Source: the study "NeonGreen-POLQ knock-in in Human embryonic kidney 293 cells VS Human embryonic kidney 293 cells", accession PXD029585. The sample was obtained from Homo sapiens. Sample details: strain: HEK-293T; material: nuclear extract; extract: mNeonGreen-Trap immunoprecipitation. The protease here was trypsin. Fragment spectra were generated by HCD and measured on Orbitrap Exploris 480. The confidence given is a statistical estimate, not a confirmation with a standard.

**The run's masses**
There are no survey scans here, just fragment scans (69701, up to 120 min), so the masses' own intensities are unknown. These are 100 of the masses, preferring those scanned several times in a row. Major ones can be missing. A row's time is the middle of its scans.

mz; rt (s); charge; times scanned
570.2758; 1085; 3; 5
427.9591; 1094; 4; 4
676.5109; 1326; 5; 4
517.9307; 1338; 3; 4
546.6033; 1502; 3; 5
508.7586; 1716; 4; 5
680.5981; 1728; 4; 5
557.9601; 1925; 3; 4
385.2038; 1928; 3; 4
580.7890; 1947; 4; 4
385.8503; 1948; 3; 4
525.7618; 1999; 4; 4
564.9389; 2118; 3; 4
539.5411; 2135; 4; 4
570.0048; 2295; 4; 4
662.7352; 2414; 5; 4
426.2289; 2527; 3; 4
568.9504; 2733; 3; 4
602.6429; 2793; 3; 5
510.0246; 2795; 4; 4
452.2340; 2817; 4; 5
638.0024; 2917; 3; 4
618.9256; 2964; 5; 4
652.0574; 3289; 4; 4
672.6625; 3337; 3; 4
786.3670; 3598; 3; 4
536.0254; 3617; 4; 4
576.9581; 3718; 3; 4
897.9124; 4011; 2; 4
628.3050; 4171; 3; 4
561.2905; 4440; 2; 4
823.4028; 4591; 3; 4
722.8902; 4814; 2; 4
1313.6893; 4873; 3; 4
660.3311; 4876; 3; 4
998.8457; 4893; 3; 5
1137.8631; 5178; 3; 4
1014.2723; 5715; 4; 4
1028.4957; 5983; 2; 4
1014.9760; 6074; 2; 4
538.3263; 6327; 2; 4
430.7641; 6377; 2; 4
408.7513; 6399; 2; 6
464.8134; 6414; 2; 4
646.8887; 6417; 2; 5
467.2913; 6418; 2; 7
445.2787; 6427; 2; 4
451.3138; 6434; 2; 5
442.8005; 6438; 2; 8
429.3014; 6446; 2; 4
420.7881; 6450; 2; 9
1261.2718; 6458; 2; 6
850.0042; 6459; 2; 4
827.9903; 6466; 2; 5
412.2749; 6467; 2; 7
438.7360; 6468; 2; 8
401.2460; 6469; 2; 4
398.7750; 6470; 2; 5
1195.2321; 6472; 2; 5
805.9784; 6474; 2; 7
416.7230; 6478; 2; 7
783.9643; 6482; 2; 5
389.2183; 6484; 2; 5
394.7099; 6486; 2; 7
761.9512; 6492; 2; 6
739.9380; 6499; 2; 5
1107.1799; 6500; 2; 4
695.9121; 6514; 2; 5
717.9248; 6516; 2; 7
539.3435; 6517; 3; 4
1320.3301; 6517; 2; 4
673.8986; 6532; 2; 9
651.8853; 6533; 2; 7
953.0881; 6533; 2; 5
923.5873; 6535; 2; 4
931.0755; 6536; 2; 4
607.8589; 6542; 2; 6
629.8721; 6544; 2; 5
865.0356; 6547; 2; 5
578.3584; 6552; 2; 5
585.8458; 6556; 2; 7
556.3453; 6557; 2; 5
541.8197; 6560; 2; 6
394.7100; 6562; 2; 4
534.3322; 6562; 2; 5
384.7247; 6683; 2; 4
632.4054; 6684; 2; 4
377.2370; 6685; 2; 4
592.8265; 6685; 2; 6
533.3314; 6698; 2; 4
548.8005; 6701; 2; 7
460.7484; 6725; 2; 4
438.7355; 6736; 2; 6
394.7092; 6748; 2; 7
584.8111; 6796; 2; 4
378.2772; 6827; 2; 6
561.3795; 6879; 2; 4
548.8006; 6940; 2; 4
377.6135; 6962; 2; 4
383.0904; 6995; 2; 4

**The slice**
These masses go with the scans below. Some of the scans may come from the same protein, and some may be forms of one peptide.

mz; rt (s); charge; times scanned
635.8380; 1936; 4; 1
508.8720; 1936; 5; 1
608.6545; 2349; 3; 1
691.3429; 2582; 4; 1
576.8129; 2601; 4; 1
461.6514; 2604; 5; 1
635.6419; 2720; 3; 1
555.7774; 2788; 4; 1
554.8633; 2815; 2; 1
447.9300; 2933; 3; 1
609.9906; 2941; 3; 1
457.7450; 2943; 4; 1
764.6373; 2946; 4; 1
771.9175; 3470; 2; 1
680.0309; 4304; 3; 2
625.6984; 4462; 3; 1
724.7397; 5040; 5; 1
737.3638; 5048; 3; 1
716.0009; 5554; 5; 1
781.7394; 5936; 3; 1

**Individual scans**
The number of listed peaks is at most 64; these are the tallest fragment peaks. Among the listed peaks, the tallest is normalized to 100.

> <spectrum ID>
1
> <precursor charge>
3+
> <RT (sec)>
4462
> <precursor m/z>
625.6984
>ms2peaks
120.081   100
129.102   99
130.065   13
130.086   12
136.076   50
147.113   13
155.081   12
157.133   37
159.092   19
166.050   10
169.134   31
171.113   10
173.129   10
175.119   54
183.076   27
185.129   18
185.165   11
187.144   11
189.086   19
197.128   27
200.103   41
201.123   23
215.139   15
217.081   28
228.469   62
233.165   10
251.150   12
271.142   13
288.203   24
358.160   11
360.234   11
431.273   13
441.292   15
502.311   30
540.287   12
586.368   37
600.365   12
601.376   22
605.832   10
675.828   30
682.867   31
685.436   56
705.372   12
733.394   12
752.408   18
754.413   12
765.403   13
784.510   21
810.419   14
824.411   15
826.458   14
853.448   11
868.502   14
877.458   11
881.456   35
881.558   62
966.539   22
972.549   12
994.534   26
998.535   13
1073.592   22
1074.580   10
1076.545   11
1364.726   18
Sequence: VNRVGPEELPVVGQLLR, probability 99%
From: Testis-expressed protein 10 (TEX10, Q9NXF1)
Labelled peaks:
175.12 → y1
288.20 → y2
586.37 → y5
685.44 → y6
784.51 → y7
881.56 → y8
752.41 → b7
881.46 → b8
994.53 → b9
853.45 → a8
966.54 → a9

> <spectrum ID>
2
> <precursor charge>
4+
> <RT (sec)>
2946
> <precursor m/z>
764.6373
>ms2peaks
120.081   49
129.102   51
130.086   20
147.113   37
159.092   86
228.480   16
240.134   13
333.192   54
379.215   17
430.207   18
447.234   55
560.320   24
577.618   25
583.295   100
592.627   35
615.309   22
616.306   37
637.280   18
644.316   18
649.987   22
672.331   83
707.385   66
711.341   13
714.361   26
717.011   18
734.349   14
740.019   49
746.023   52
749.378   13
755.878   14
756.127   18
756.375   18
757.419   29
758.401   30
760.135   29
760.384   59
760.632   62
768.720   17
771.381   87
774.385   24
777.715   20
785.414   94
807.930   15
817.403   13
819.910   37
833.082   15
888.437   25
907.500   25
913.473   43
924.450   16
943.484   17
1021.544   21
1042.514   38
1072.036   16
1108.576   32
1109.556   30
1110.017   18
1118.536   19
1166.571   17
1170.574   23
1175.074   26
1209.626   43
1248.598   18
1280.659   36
Sequence: LRESEGLQEQKENPHATSNSIFINWK, probability 99%
From: Testis-expressed protein 10 (TEX10, Q9NXF1)
Labelled peaks:
147.11 → y1
333.19 → y2
447.23 → y3
560.32 → y4
707.39 → y5
907.50 → y7
1021.54 → y8
1108.58 → y9
1209.63 → y10
1280.66 → y11
943.48 → y16++
1072.04 → y18++
615.31 → b5
672.33 → b6
785.41 → b7
913.47 → b8
1042.51 → b9
1170.57 → b10
714.36 → b12++
771.38 → b13++
819.91 → b14++
888.44 → b15++
592.63 → b15+++
616.31 → b16+++
649.99 → b17+++
717.01 → b19+++
1118.54 → b20++
746.02 → b20+++
1175.07 → b21++
1248.60 → b22++
129.10 → y1-H2O
130.09 → y1-NH3
430.21 → y3-NH3
749.38 → y13-NH3++
1110.02 → b20-NH3++
1166.57 → b21-NH3++
757.42 → a7
760.14 → prec-H2O++++
760.38 → prec-NH3++++
120.08 → immonium F
159.09 → immonium W
760.63 → prec-NH3++++ M+1

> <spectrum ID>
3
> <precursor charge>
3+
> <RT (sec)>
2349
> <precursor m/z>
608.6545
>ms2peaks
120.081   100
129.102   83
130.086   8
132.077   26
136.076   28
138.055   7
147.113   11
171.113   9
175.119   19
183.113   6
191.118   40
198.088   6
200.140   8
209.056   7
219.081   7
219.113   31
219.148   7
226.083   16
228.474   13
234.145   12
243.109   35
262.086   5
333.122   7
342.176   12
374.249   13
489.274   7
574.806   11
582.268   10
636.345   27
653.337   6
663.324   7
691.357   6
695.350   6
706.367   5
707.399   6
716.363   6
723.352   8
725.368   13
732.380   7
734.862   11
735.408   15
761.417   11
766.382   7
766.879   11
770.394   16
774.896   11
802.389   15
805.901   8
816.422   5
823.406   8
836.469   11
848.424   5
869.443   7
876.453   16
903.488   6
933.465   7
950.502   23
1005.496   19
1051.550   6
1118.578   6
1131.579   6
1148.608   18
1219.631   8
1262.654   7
Sequence: KFVTETLEDGSRLNSK, probability 99%
From: Testis-expressed protein 10 (TEX10, Q9NXF1)
Labelled peaks:
147.11 → y1
234.15 → y2
761.42 → y7
876.45 → y8
1005.50 → y9
1118.58 → y10
1219.63 → y11
725.37 → y13++
774.90 → y14++
848.42 → y15++
706.37 → b6
129.10 → y1-H2O
130.09 → y1-NH3
716.36 → y13-H2O++
766.38 → y14-NH3++
120.08 → immonium F
766.88 → y14-NH3++ M+1

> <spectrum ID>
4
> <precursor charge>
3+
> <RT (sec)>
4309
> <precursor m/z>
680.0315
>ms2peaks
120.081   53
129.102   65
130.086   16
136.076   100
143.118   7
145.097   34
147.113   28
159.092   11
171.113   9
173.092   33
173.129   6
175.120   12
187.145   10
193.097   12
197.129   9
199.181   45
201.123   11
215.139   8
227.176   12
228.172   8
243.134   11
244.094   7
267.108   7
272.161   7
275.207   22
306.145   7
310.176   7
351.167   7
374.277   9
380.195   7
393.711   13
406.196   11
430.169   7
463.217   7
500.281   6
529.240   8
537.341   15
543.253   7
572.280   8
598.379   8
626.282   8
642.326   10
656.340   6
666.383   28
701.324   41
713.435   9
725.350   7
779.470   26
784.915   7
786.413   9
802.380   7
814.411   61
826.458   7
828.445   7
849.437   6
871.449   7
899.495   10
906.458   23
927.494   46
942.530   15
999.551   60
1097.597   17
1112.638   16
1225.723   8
Sequence: LINEWSRPIFGLTSNYK, probability 90%
From: Protein IWS1 homolog (IWS1, Q96ST2)
Labelled peaks:
147.11 → y1
310.18 → y2
784.92 → y13++
849.44 → y14++
906.46 → y15++
227.18 → b2
656.34 → b5
129.10 → y1-H2O
130.09 → y1-NH3
199.18 → a2
272.16 → internal GLT
430.17 → internal NEW
543.25 → internal INEW
120.08 → immonium F
136.08 → immonium Y
159.09 → immonium W

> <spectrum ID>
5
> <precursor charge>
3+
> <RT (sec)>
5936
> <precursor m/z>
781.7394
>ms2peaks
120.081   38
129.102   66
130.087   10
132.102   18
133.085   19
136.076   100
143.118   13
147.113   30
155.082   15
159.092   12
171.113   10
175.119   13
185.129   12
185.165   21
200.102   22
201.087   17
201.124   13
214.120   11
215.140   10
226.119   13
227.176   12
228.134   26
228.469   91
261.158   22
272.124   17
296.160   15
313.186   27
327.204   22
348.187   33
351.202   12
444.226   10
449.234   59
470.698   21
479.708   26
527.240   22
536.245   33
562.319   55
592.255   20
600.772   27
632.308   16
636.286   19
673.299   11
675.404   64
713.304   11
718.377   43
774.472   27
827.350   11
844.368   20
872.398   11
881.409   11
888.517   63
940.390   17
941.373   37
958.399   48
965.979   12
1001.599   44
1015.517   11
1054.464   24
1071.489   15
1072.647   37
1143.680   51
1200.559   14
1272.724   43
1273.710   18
Sequence: QALMDNGNNLEAALNVLLTSNK, probability 99%
From: Tudor domain-containing protein 3 (TDRD3, Q9H7E2)
Labelled peaks:
147.11 → y1
261.16 → y2
348.19 → y3
449.23 → y4
562.32 → y5
675.40 → y6
774.47 → y7
888.52 → y8
1001.60 → y9
1072.65 → y10
1143.68 → y11
1272.72 → y12
200.10 → b2
313.19 → b3
444.23 → b4
673.30 → b6
844.37 → b8
958.40 → b9
1071.49 → b10
129.10 → y1-H2O
130.09 → y1-NH3
296.16 → b3-NH3
713.30 → b7-NH3
827.35 → b8-NH3
940.39 → b9-H2O
941.37 → b9-NH3
1054.46 → b10-NH3
185.13 → internal AL
201.09 → internal EA
214.12 → internal NV
215.14 → internal LT
227.18 → internal LL
228.13 → internal NL
272.12 → internal EAA
327.20 → internal LNV

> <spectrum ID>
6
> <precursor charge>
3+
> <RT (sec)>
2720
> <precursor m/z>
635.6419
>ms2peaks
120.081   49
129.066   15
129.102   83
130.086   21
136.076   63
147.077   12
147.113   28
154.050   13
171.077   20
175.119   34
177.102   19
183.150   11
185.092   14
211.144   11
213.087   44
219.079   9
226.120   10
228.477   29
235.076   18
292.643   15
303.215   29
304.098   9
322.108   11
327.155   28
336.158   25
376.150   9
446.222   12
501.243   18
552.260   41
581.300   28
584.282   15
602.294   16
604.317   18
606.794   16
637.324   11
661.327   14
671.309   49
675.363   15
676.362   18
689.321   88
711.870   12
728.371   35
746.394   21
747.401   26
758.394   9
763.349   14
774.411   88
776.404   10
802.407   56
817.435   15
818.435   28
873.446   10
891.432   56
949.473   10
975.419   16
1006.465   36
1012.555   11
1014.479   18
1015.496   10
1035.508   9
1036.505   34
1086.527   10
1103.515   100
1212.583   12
Sequence: RESQTSIPDYFYDRK, probability 99%
From: Tudor domain-containing protein 3 (TDRD3, Q9H7E2)
Labelled peaks:
147.11 → y1
303.22 → y2
581.30 → y4
728.37 → y5
891.43 → y6
446.22 → y6++
1006.47 → y7
1103.52 → y8
552.26 → y8++
501.24 → b4
602.29 → b5
689.32 → b6
802.41 → b7
1014.48 → b9
129.10 → y1-H2O
130.09 → y1-NH3
584.28 → b5-H2O
292.64 → b5-H2O++
671.31 → b6-H2O
336.16 → b6-H2O++
661.33 → a6
774.41 → a7
183.15 → internal IP-CO
185.09 → internal PD-CO
211.14 → internal IP
213.09 → internal PD
376.15 → internal PDY
120.08 → immonium F
136.08 → immonium Y
Probably co-isolated: SM[Oxidation]SMAAAGGAFRP/2 at m/z 635.29, with b2 235.08, b3 322.11, y6 604.32, y7 675.36, y8 746.39, y9 817.44, y11 1035.51

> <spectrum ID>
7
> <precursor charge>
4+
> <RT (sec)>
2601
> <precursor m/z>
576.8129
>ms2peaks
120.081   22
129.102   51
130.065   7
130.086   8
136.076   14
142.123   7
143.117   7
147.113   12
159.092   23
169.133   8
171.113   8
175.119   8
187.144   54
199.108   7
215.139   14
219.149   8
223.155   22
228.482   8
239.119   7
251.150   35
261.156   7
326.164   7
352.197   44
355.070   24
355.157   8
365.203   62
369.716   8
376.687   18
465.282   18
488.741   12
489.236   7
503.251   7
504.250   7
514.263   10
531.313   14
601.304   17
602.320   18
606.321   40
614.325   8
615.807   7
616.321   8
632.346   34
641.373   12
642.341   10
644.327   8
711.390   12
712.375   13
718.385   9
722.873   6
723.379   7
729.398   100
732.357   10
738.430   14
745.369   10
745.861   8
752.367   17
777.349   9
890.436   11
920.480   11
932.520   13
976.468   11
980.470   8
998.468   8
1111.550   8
Sequence: TIHLPEQLKEDGTLPTNNRK, probability 90%
From: Testis-expressed protein 10 (TEX10, Q9NXF1)
Labelled peaks:
147.11 → y1
632.35 → y5
729.40 → y6
365.20 → y6++
920.48 → y16++
215.14 → b2
352.20 → b3
465.28 → b4
932.52 → b8
129.10 → y1-H2O
130.09 → y1-NH3
711.39 → y6-H2O
712.38 → y6-NH3
644.33 → b11-NH3++
722.87 → b13-H2O++
187.14 → a2
171.11 → internal PT-CO
199.11 → internal PT
223.16 → internal IH-CO
251.15 → internal IH
723.38 → b13-H2O++ M+1

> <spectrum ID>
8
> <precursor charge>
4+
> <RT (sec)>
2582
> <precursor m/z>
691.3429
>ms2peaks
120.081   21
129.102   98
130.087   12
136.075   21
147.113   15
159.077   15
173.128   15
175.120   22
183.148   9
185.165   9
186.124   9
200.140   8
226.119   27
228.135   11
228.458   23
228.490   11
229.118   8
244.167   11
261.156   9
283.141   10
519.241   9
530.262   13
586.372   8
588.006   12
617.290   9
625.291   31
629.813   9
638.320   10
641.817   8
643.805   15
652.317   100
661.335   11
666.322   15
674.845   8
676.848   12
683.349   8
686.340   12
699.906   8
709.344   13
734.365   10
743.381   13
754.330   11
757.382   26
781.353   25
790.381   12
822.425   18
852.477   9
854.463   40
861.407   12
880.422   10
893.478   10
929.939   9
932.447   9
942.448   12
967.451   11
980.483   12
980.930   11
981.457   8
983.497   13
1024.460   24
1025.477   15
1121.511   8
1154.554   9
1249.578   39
Sequence: SGKGPSFAEAKENPLPQGSVDYNNQK, probability 90%
From: Tudor domain-containing protein 3 (TDRD3, Q9H7E2)
Labelled peaks:
147.11 → y1
666.32 → y5
781.35 → y6
880.42 → y7
967.45 → y8
1024.46 → y9
1249.58 → y11
625.29 → y11++
661.34 → b7
861.41 → b9
932.45 → b10
652.32 → b13++
757.38 → b15++
129.10 → y1-H2O
130.09 → y1-NH3
942.45 → y17-H2O++
643.81 → b13-NH3++
283.14 → internal PQG
120.08 → immonium F
136.08 → immonium Y

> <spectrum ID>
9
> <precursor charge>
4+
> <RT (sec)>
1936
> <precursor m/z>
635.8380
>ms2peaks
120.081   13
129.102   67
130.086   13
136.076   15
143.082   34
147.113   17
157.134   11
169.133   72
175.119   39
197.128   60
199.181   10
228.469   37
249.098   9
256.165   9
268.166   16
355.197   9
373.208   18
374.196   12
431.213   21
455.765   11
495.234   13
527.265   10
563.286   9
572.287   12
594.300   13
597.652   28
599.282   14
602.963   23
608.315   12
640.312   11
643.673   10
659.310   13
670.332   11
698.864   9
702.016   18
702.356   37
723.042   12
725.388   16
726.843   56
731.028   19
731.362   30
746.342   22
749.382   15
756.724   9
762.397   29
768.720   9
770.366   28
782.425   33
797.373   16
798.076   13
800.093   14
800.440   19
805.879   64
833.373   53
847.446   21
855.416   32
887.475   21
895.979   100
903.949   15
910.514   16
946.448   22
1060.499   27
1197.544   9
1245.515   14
Sequence: AALTQQHPPVTNGDTVKGHGSGLVR, probability 90%
From: Cyclic AMP-dependent transcription factor ATF-2 (ATF2, P15336)
Labelled peaks:
175.12 → y1
782.43 → y8
910.51 → y9
455.77 → y9++
698.86 → y14++
749.38 → y15++
895.98 → y18++
597.65 → y18+++
762.40 → y22+++
800.09 → y23+++
143.08 → b2
256.17 → b3
847.45 → b8
887.48 → y18-NH3++
495.23 → internal TQQH
Probably co-isolated: VPVASPSAHNISSSGGAPDR/3 at m/z 635.99, with b2 197.13, y7 659.31, y8 746.34, y9 833.37, y11 1060.50

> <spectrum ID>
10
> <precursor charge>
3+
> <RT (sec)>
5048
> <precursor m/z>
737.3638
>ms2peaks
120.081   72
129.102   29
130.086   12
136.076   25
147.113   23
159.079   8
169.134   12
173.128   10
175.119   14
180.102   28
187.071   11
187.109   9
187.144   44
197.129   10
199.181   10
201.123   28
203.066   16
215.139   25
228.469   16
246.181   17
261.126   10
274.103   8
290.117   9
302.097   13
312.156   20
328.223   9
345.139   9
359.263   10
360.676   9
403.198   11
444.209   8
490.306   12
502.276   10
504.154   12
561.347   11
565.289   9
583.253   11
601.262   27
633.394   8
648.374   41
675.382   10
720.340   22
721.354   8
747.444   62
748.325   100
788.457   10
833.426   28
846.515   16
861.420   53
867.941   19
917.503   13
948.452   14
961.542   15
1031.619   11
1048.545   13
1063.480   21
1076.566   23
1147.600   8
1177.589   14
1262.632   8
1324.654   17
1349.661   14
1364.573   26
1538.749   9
Sequence: NRDGGTFISDADDVVSAMIVK, probability 99%
From: Protein IWS1 homolog (IWS1, Q96ST2)
Labelled peaks:
147.11 → y1
246.18 → y2
359.26 → y3
490.31 → y4
561.35 → y5
648.37 → y6
747.44 → y7
846.52 → y8
961.54 → y9
1076.57 → y10
1147.60 → y11
1262.63 → y12
1349.66 → y13
601.26 → b6
861.42 → b8
948.45 → b9
1063.48 → b10
1364.57 → b13
129.10 → y1-H2O
130.09 → y1-NH3
583.25 → b6-H2O
833.43 → a8
173.13 → internal IS-CO
187.07 → internal DA
187.11 → internal VS
201.12 → internal IS
203.07 → internal SD
274.10 → internal SDA
290.12 → internal SAM
302.10 → internal DAD
403.20 → internal SAMI
120.08 → immonium F

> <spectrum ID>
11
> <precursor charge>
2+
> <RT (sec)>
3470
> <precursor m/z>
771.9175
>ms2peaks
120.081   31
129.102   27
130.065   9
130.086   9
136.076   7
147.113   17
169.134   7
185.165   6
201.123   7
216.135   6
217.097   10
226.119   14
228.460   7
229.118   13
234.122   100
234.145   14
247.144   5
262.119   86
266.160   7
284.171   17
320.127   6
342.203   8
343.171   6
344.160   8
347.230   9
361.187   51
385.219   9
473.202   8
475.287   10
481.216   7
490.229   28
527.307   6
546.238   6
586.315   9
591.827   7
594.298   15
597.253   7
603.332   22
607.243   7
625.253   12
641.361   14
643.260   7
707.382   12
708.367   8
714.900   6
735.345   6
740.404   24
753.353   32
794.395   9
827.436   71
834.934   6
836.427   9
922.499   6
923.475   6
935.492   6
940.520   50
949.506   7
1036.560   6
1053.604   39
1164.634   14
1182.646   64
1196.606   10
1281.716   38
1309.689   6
Sequence: NFVELISHQQLSK, probability 99%
From: Testis-expressed protein 10 (TEX10, Q9NXF1)
Labelled peaks:
147.11 → y1
234.15 → y2
347.23 → y3
475.29 → y4
740.40 → y6
827.44 → y7
940.52 → y8
1053.60 → y9
527.31 → y9++
1182.65 → y10
591.83 → y10++
1281.72 → y11
641.36 → y11++
714.90 → y12++
262.12 → b2
361.19 → b3
490.23 → b4
1196.61 → b10
1309.69 → b11
129.10 → y1-H2O
130.09 → y1-NH3
216.14 → y2-H2O
586.32 → y5-NH3
1164.63 → y10-H2O
344.16 → b3-NH3
473.20 → b4-NH3
234.12 → a2
201.12 → internal IS
229.12 → internal VE
247.14 → internal FV
342.20 → internal VEL
481.22 → internal SHQQ
120.08 → immonium F

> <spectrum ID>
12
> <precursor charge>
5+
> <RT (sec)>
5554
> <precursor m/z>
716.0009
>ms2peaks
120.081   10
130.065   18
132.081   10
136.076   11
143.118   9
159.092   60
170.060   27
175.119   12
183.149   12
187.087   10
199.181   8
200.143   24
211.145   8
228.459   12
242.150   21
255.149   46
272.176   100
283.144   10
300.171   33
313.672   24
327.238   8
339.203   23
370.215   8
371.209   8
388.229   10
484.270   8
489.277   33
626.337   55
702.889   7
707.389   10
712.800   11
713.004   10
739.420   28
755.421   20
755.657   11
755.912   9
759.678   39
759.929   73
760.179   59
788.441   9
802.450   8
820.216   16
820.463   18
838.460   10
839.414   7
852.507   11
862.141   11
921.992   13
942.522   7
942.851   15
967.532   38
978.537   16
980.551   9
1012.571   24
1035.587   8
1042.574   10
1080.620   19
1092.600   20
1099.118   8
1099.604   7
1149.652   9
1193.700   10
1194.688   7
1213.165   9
Sequence: WLAGLPLQLAHLGSRNPELSTQLIDIIHTAAAR, probability 99%
From: Testis-expressed protein 10 (TEX10, Q9NXF1)
Labelled peaks:
175.12 → y1
388.23 → y4
489.28 → y5
626.34 → y6
313.67 → y6++
739.42 → y7
370.22 → y7++
852.51 → y8
967.53 → y9
484.27 → y9++
1080.62 → y10
1193.70 → y11
755.42 → y14++
838.46 → y23+++
862.14 → y24+++
942.52 → y26+++
1012.57 → y28+++
300.17 → b2
371.21 → b3
272.18 → a2
183.15 → internal LP-CO
211.15 → internal LP
242.15 → internal LQ
339.20 → internal PLQ
159.09 → immonium W
942.85 → y26+++ M+1

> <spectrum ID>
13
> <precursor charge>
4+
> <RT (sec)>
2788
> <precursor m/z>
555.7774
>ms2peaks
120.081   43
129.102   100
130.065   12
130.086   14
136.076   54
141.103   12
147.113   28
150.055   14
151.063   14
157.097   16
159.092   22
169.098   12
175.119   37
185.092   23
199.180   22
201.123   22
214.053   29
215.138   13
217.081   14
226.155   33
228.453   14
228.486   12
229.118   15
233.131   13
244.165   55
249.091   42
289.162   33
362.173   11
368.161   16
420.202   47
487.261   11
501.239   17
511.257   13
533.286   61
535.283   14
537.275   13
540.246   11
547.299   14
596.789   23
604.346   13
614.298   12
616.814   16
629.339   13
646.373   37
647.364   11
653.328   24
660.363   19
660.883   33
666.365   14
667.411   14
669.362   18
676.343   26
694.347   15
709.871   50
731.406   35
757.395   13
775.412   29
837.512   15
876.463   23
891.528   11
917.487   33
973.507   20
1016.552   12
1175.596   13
Sequence: GSERPSTSSVSEVWAEDRIK, probability 90%
From: Tudor domain-containing protein 3 (TDRD3, Q9H7E2)
Labelled peaks:
147.11 → y1
660.36 → y5
731.41 → y6
917.49 → y7
1016.55 → y8
616.81 → y10++
709.87 → y12++
614.30 → b6
129.10 → y1-H2O
130.09 → y1-NH3
159.09 → immonium W
Probably co-isolated: EKGHLEPTELLMNR/3 at m/z 556.29, with y1 175.12, y2 289.16, y3 420.20, y4 533.29, y5 646.37, y6 775.41, y7 876.46

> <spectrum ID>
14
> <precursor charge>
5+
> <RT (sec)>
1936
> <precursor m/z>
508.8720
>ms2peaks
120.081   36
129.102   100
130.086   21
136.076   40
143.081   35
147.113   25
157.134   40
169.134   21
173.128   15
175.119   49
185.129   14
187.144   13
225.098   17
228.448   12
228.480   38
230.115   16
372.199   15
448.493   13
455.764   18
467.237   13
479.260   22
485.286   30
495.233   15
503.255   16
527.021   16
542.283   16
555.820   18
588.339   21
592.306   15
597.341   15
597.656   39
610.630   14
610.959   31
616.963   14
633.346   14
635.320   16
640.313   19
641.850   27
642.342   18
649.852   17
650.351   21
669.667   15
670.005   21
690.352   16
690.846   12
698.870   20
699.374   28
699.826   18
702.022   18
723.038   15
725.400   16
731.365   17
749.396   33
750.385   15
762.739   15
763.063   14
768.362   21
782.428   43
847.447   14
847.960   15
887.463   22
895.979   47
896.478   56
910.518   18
Same neutral mass as scan 9, in a different charge state and at about the same time. The peaks in common include scan 9's y1, y8, y9, y9++, y14++, y15++, y18++ and y18+++.
Sequence: AALTQQHPPVTNGDTVKGHGSGLVR, probability 99%
From: Cyclic AMP-dependent transcription factor ATF-2 (ATF2, P15336)
Labelled peaks:
175.12 → y1
588.34 → y6
725.40 → y7
782.43 → y8
910.52 → y9
455.76 → y9++
555.82 → y11++
641.85 → y13++
698.87 → y14++
749.40 → y15++
895.98 → y18++
597.66 → y18+++
143.08 → b2
750.39 → b7
847.45 → b8
633.35 → y13-NH3++
690.35 → y14-NH3++
887.46 → y18-NH3++
495.23 → internal TQQH
699.37 → y14++ M+1
896.48 → y18++ M+1

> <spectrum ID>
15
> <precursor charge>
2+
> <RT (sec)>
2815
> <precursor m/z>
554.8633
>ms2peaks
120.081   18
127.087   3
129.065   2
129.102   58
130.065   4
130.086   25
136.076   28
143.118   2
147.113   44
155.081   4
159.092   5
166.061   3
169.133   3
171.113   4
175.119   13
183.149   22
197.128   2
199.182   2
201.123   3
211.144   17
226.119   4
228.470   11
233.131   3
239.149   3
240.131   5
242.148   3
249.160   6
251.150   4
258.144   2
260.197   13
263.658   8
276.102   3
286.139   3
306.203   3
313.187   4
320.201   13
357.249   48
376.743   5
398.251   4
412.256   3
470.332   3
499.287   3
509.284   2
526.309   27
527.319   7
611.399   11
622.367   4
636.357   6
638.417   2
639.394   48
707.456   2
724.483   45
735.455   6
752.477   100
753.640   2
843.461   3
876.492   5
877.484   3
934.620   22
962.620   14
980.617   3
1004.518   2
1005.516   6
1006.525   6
Sequence: RLQQLLPLK, probability 99%
From: Vitamin K-dependent gamma-carboxylase (GGCX, P38435)
Labelled peaks:
147.11 → y1
260.20 → y2
357.25 → y3
470.33 → y4
398.25 → b3
526.31 → b4
263.66 → b4++
639.39 → b5
320.20 → b5++
752.48 → b6
376.74 → b6++
962.62 → b8
129.10 → y1-H2O
130.09 → y1-NH3
509.28 → b4-NH3
622.37 → b5-NH3
735.46 → b6-NH3
611.40 → a5
724.48 → a6
934.62 → a8
183.15 → internal LP-CO
211.14 → internal LP
242.15 → internal LQ

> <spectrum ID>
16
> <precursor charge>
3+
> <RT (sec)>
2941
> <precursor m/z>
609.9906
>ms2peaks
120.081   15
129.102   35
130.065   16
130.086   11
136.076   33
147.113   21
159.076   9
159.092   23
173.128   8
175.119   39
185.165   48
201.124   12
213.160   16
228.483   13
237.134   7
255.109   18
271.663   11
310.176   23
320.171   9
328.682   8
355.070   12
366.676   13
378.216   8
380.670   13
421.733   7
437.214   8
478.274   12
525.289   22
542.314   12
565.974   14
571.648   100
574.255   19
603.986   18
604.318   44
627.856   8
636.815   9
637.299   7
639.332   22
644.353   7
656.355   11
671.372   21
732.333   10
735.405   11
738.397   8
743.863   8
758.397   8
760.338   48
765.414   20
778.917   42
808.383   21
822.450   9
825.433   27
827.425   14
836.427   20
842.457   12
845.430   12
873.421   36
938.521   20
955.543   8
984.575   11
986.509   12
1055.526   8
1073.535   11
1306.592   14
Sequence: DRSQSWILSVNPNRR, probability 99%
From: Testis-expressed protein 10 (TEX10, Q9NXF1)
Labelled peaks:
175.12 → y1
542.31 → y4
271.66 → y4++
656.36 → y5
328.68 → y5++
378.22 → y6++
842.46 → y7
421.73 → y7++
955.54 → y8
478.27 → y8++
627.86 → y10++
671.37 → y11++
735.41 → y12++
778.92 → y13++
571.65 → y14+++
574.26 → b5
760.34 → b6
380.67 → b6++
873.42 → b7
437.21 → b7++
986.51 → b8
1073.54 → b9
827.43 → b14++
525.29 → y4-NH3
639.33 → y5-NH3
320.17 → y5-NH3++
738.40 → y6-NH3
825.43 → y7-NH3
938.52 → y8-NH3
255.11 → b2-NH3
1055.53 → b9-H2O
845.43 → a7
603.99 → prec-H2O+++
604.32 → prec-NH3+++
173.13 → internal LS-CO
201.12 → internal LS
159.09 → immonium W

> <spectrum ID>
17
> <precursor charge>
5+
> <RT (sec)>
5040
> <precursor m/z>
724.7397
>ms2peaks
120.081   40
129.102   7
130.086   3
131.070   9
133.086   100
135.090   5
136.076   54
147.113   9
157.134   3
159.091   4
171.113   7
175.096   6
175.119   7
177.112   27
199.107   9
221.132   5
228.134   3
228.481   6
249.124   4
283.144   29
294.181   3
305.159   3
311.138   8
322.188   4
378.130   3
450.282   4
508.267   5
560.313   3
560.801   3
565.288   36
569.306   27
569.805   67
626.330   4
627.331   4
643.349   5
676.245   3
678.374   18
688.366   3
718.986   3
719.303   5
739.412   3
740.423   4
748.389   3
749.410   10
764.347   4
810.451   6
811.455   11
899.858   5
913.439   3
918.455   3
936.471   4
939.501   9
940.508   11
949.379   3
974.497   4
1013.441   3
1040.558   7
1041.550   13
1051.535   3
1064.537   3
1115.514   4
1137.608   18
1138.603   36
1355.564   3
Sequence: no reliable match

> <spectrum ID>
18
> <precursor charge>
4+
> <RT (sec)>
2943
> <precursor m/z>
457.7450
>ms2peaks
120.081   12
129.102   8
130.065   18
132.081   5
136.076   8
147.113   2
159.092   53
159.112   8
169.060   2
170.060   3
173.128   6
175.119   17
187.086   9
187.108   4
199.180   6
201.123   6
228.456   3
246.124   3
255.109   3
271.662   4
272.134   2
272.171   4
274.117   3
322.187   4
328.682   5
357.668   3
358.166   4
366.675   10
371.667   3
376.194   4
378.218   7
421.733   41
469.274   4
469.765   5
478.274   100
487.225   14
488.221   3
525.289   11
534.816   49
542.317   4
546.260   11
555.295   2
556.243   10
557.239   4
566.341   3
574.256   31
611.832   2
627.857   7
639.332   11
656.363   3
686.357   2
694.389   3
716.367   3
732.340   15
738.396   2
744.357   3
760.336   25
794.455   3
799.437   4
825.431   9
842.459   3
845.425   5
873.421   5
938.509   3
The same neutral mass as scan 16, in a different charge state and at about the same time. The peaks in common include scan 16's y4++, y5, y5++, y6++, y7, y7++, y8++ and y10++.
Sequence: DRSQSWILSVNPNRR, probability 99%
From: Testis-expressed protein 10 (TEX10, Q9NXF1)
Labelled peaks:
175.12 → y1
542.32 → y4
271.66 → y4++
656.36 → y5
328.68 → y5++
378.22 → y6++
842.46 → y7
421.73 → y7++
478.27 → y8++
534.82 → y9++
627.86 → y10++
272.13 → b2
487.23 → b4
574.26 → b5
760.34 → b6
873.42 → b7
525.29 → y4-NH3
639.33 → y5-NH3
738.40 → y6-NH3
825.43 → y7-NH3
938.51 → y8-NH3
469.27 → y8-H2O++
469.77 → y8-NH3++
255.11 → b2-NH3
556.24 → b5-H2O
371.67 → b6-H2O++
546.26 → a5
732.34 → a6
845.43 → a7
159.11 → internal SV-CO
173.13 → internal LS-CO
187.11 → internal SV
201.12 → internal LS
246.12 → internal SW-CO
274.12 → internal SW
159.09 → immonium W

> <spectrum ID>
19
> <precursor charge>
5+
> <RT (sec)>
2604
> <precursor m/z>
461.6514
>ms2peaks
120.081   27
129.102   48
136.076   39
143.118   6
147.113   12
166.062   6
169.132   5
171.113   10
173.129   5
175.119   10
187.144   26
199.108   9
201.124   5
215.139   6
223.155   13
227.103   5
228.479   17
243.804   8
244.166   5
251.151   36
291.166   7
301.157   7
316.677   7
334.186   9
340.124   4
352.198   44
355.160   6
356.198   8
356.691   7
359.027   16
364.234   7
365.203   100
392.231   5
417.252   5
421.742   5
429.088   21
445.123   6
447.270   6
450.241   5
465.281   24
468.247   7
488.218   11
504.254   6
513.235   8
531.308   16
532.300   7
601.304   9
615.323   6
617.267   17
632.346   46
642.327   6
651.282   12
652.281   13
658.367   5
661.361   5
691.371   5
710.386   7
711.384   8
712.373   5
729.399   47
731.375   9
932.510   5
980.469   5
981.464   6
Same neutral mass as scan 7, at another charge and at about the same time. Shared peaks include scan 7's b2, b3, b4, b8, y1, y5, y6 and y6++.
Sequence: TIHLPEQLKEDGTLPTNNRK, probability 99%
From: Testis-expressed protein 10 (TEX10, Q9NXF1)
Labelled peaks:
147.11 → y1
417.25 → y3
531.31 → y4
632.35 → y5
316.68 → y5++
729.40 → y6
365.20 → y6++
243.80 → y6+++
421.74 → y7++
334.19 → y9+++
215.14 → b2
352.20 → b3
465.28 → b4
691.37 → b6
932.51 → b8
129.10 → y1-H2O
615.32 → y5-NH3
711.38 → y6-H2O
712.37 → y6-NH3
356.20 → y6-H2O++
356.69 → y6-NH3++
447.27 → b4-H2O
187.14 → a2
171.11 → internal PT-CO
199.11 → internal PT
223.16 → internal IH-CO
227.10 → internal PE
251.15 → internal IH
355.16 → internal PEQ
364.23 → internal IHL
468.25 → internal LPEQ

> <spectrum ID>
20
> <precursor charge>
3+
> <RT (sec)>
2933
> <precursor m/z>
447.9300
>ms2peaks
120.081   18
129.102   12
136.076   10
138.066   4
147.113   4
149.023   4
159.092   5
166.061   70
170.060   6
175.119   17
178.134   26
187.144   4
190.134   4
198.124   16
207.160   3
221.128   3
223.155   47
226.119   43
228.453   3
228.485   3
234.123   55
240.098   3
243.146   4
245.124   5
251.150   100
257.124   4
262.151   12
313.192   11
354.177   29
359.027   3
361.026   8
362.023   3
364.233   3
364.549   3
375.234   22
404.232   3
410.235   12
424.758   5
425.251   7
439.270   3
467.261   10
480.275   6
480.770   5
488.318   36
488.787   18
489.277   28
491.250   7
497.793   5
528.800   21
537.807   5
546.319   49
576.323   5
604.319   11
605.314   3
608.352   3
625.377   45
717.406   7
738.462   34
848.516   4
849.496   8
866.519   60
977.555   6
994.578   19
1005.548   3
Sequence: QLNRLLGVSWR, probability 85% or QLNRLLGVWSR, probability 5%
The order of two neighbouring residues is in doubt.
From: Testis-expressed protein 10 (TEX10, Q9NXF1)
Labelled peaks for the first candidate:
175.12 → y1
604.32 → y5
717.41 → y6
625.38 → b5
313.19 → b5++
738.46 → b6
608.35 → b5-NH3
439.27 → b8-NH3++
159.09 → immonium W

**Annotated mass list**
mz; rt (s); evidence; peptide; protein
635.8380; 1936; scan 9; AALTQQHPPVTNGDTVKGHGSGLVR; ATF2
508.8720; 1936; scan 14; AALTQQHPPVTNGDTVKGHGSGLVR; ATF2
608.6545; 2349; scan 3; KFVTETLEDGSRLNSK; TEX10
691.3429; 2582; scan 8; SGKGPSFAEAKENPLPQGSVDYNNQK; TDRD3
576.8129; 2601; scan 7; TIHLPEQLKEDGTLPTNNRK; TEX10
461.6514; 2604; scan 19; TIHLPEQLKEDGTLPTNNRK; TEX10
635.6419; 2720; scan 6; RESQTSIPDYFYDRK; TDRD3
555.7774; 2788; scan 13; GSERPSTSSVSEVWAEDRIK; TDRD3
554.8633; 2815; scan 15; RLQQLLPLK; GGCX
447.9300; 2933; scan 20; QLNRLLGVSWR; TEX10
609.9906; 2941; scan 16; DRSQSWILSVNPNRR; TEX10
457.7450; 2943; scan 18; DRSQSWILSVNPNRR; TEX10
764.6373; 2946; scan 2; LRESEGLQEQKENPHATSNSIFINWK; TEX10
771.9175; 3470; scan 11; NFVELISHQQLSK; TEX10
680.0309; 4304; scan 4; LINEWSRPIFGLTSNYK; IWS1
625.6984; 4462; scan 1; VNRVGPEELPVVGQLLR; TEX10
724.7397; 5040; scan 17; unknown; -
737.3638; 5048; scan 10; NRDGGTFISDADDVVSAMIVK; IWS1
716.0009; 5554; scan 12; WLAGLPLQLAHLGSRNPELSTQLIDIIHTAAAR; TEX10
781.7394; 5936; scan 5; QALMDNGNNLEAALNVLLTSNK; TDRD3

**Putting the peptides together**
- Scans 1, 2, 3, 7, 11, 12, 16, 18, 19 and 20: 8 peptides of Testis-expressed protein 10 (TEX10, Q9NXF1). These scans cover residues 37-56, 185-197, 203-217, 245-270, 462-488, 551-583 and 849-865 of its 929 residues.
- Scans 4 and 10: 2 peptides of Protein IWS1 homolog (IWS1, Q96ST2). These scans cover residues 546-566 and 681-697 of its 819 residues.
- Scans 5, 6, 8 and 13: 4 peptides of Tudor domain-containing protein 3 (TDRD3, Q9H7E2). These scans cover residues 214-235, 357-376, 414-439 and 443-457 of its 651 residues.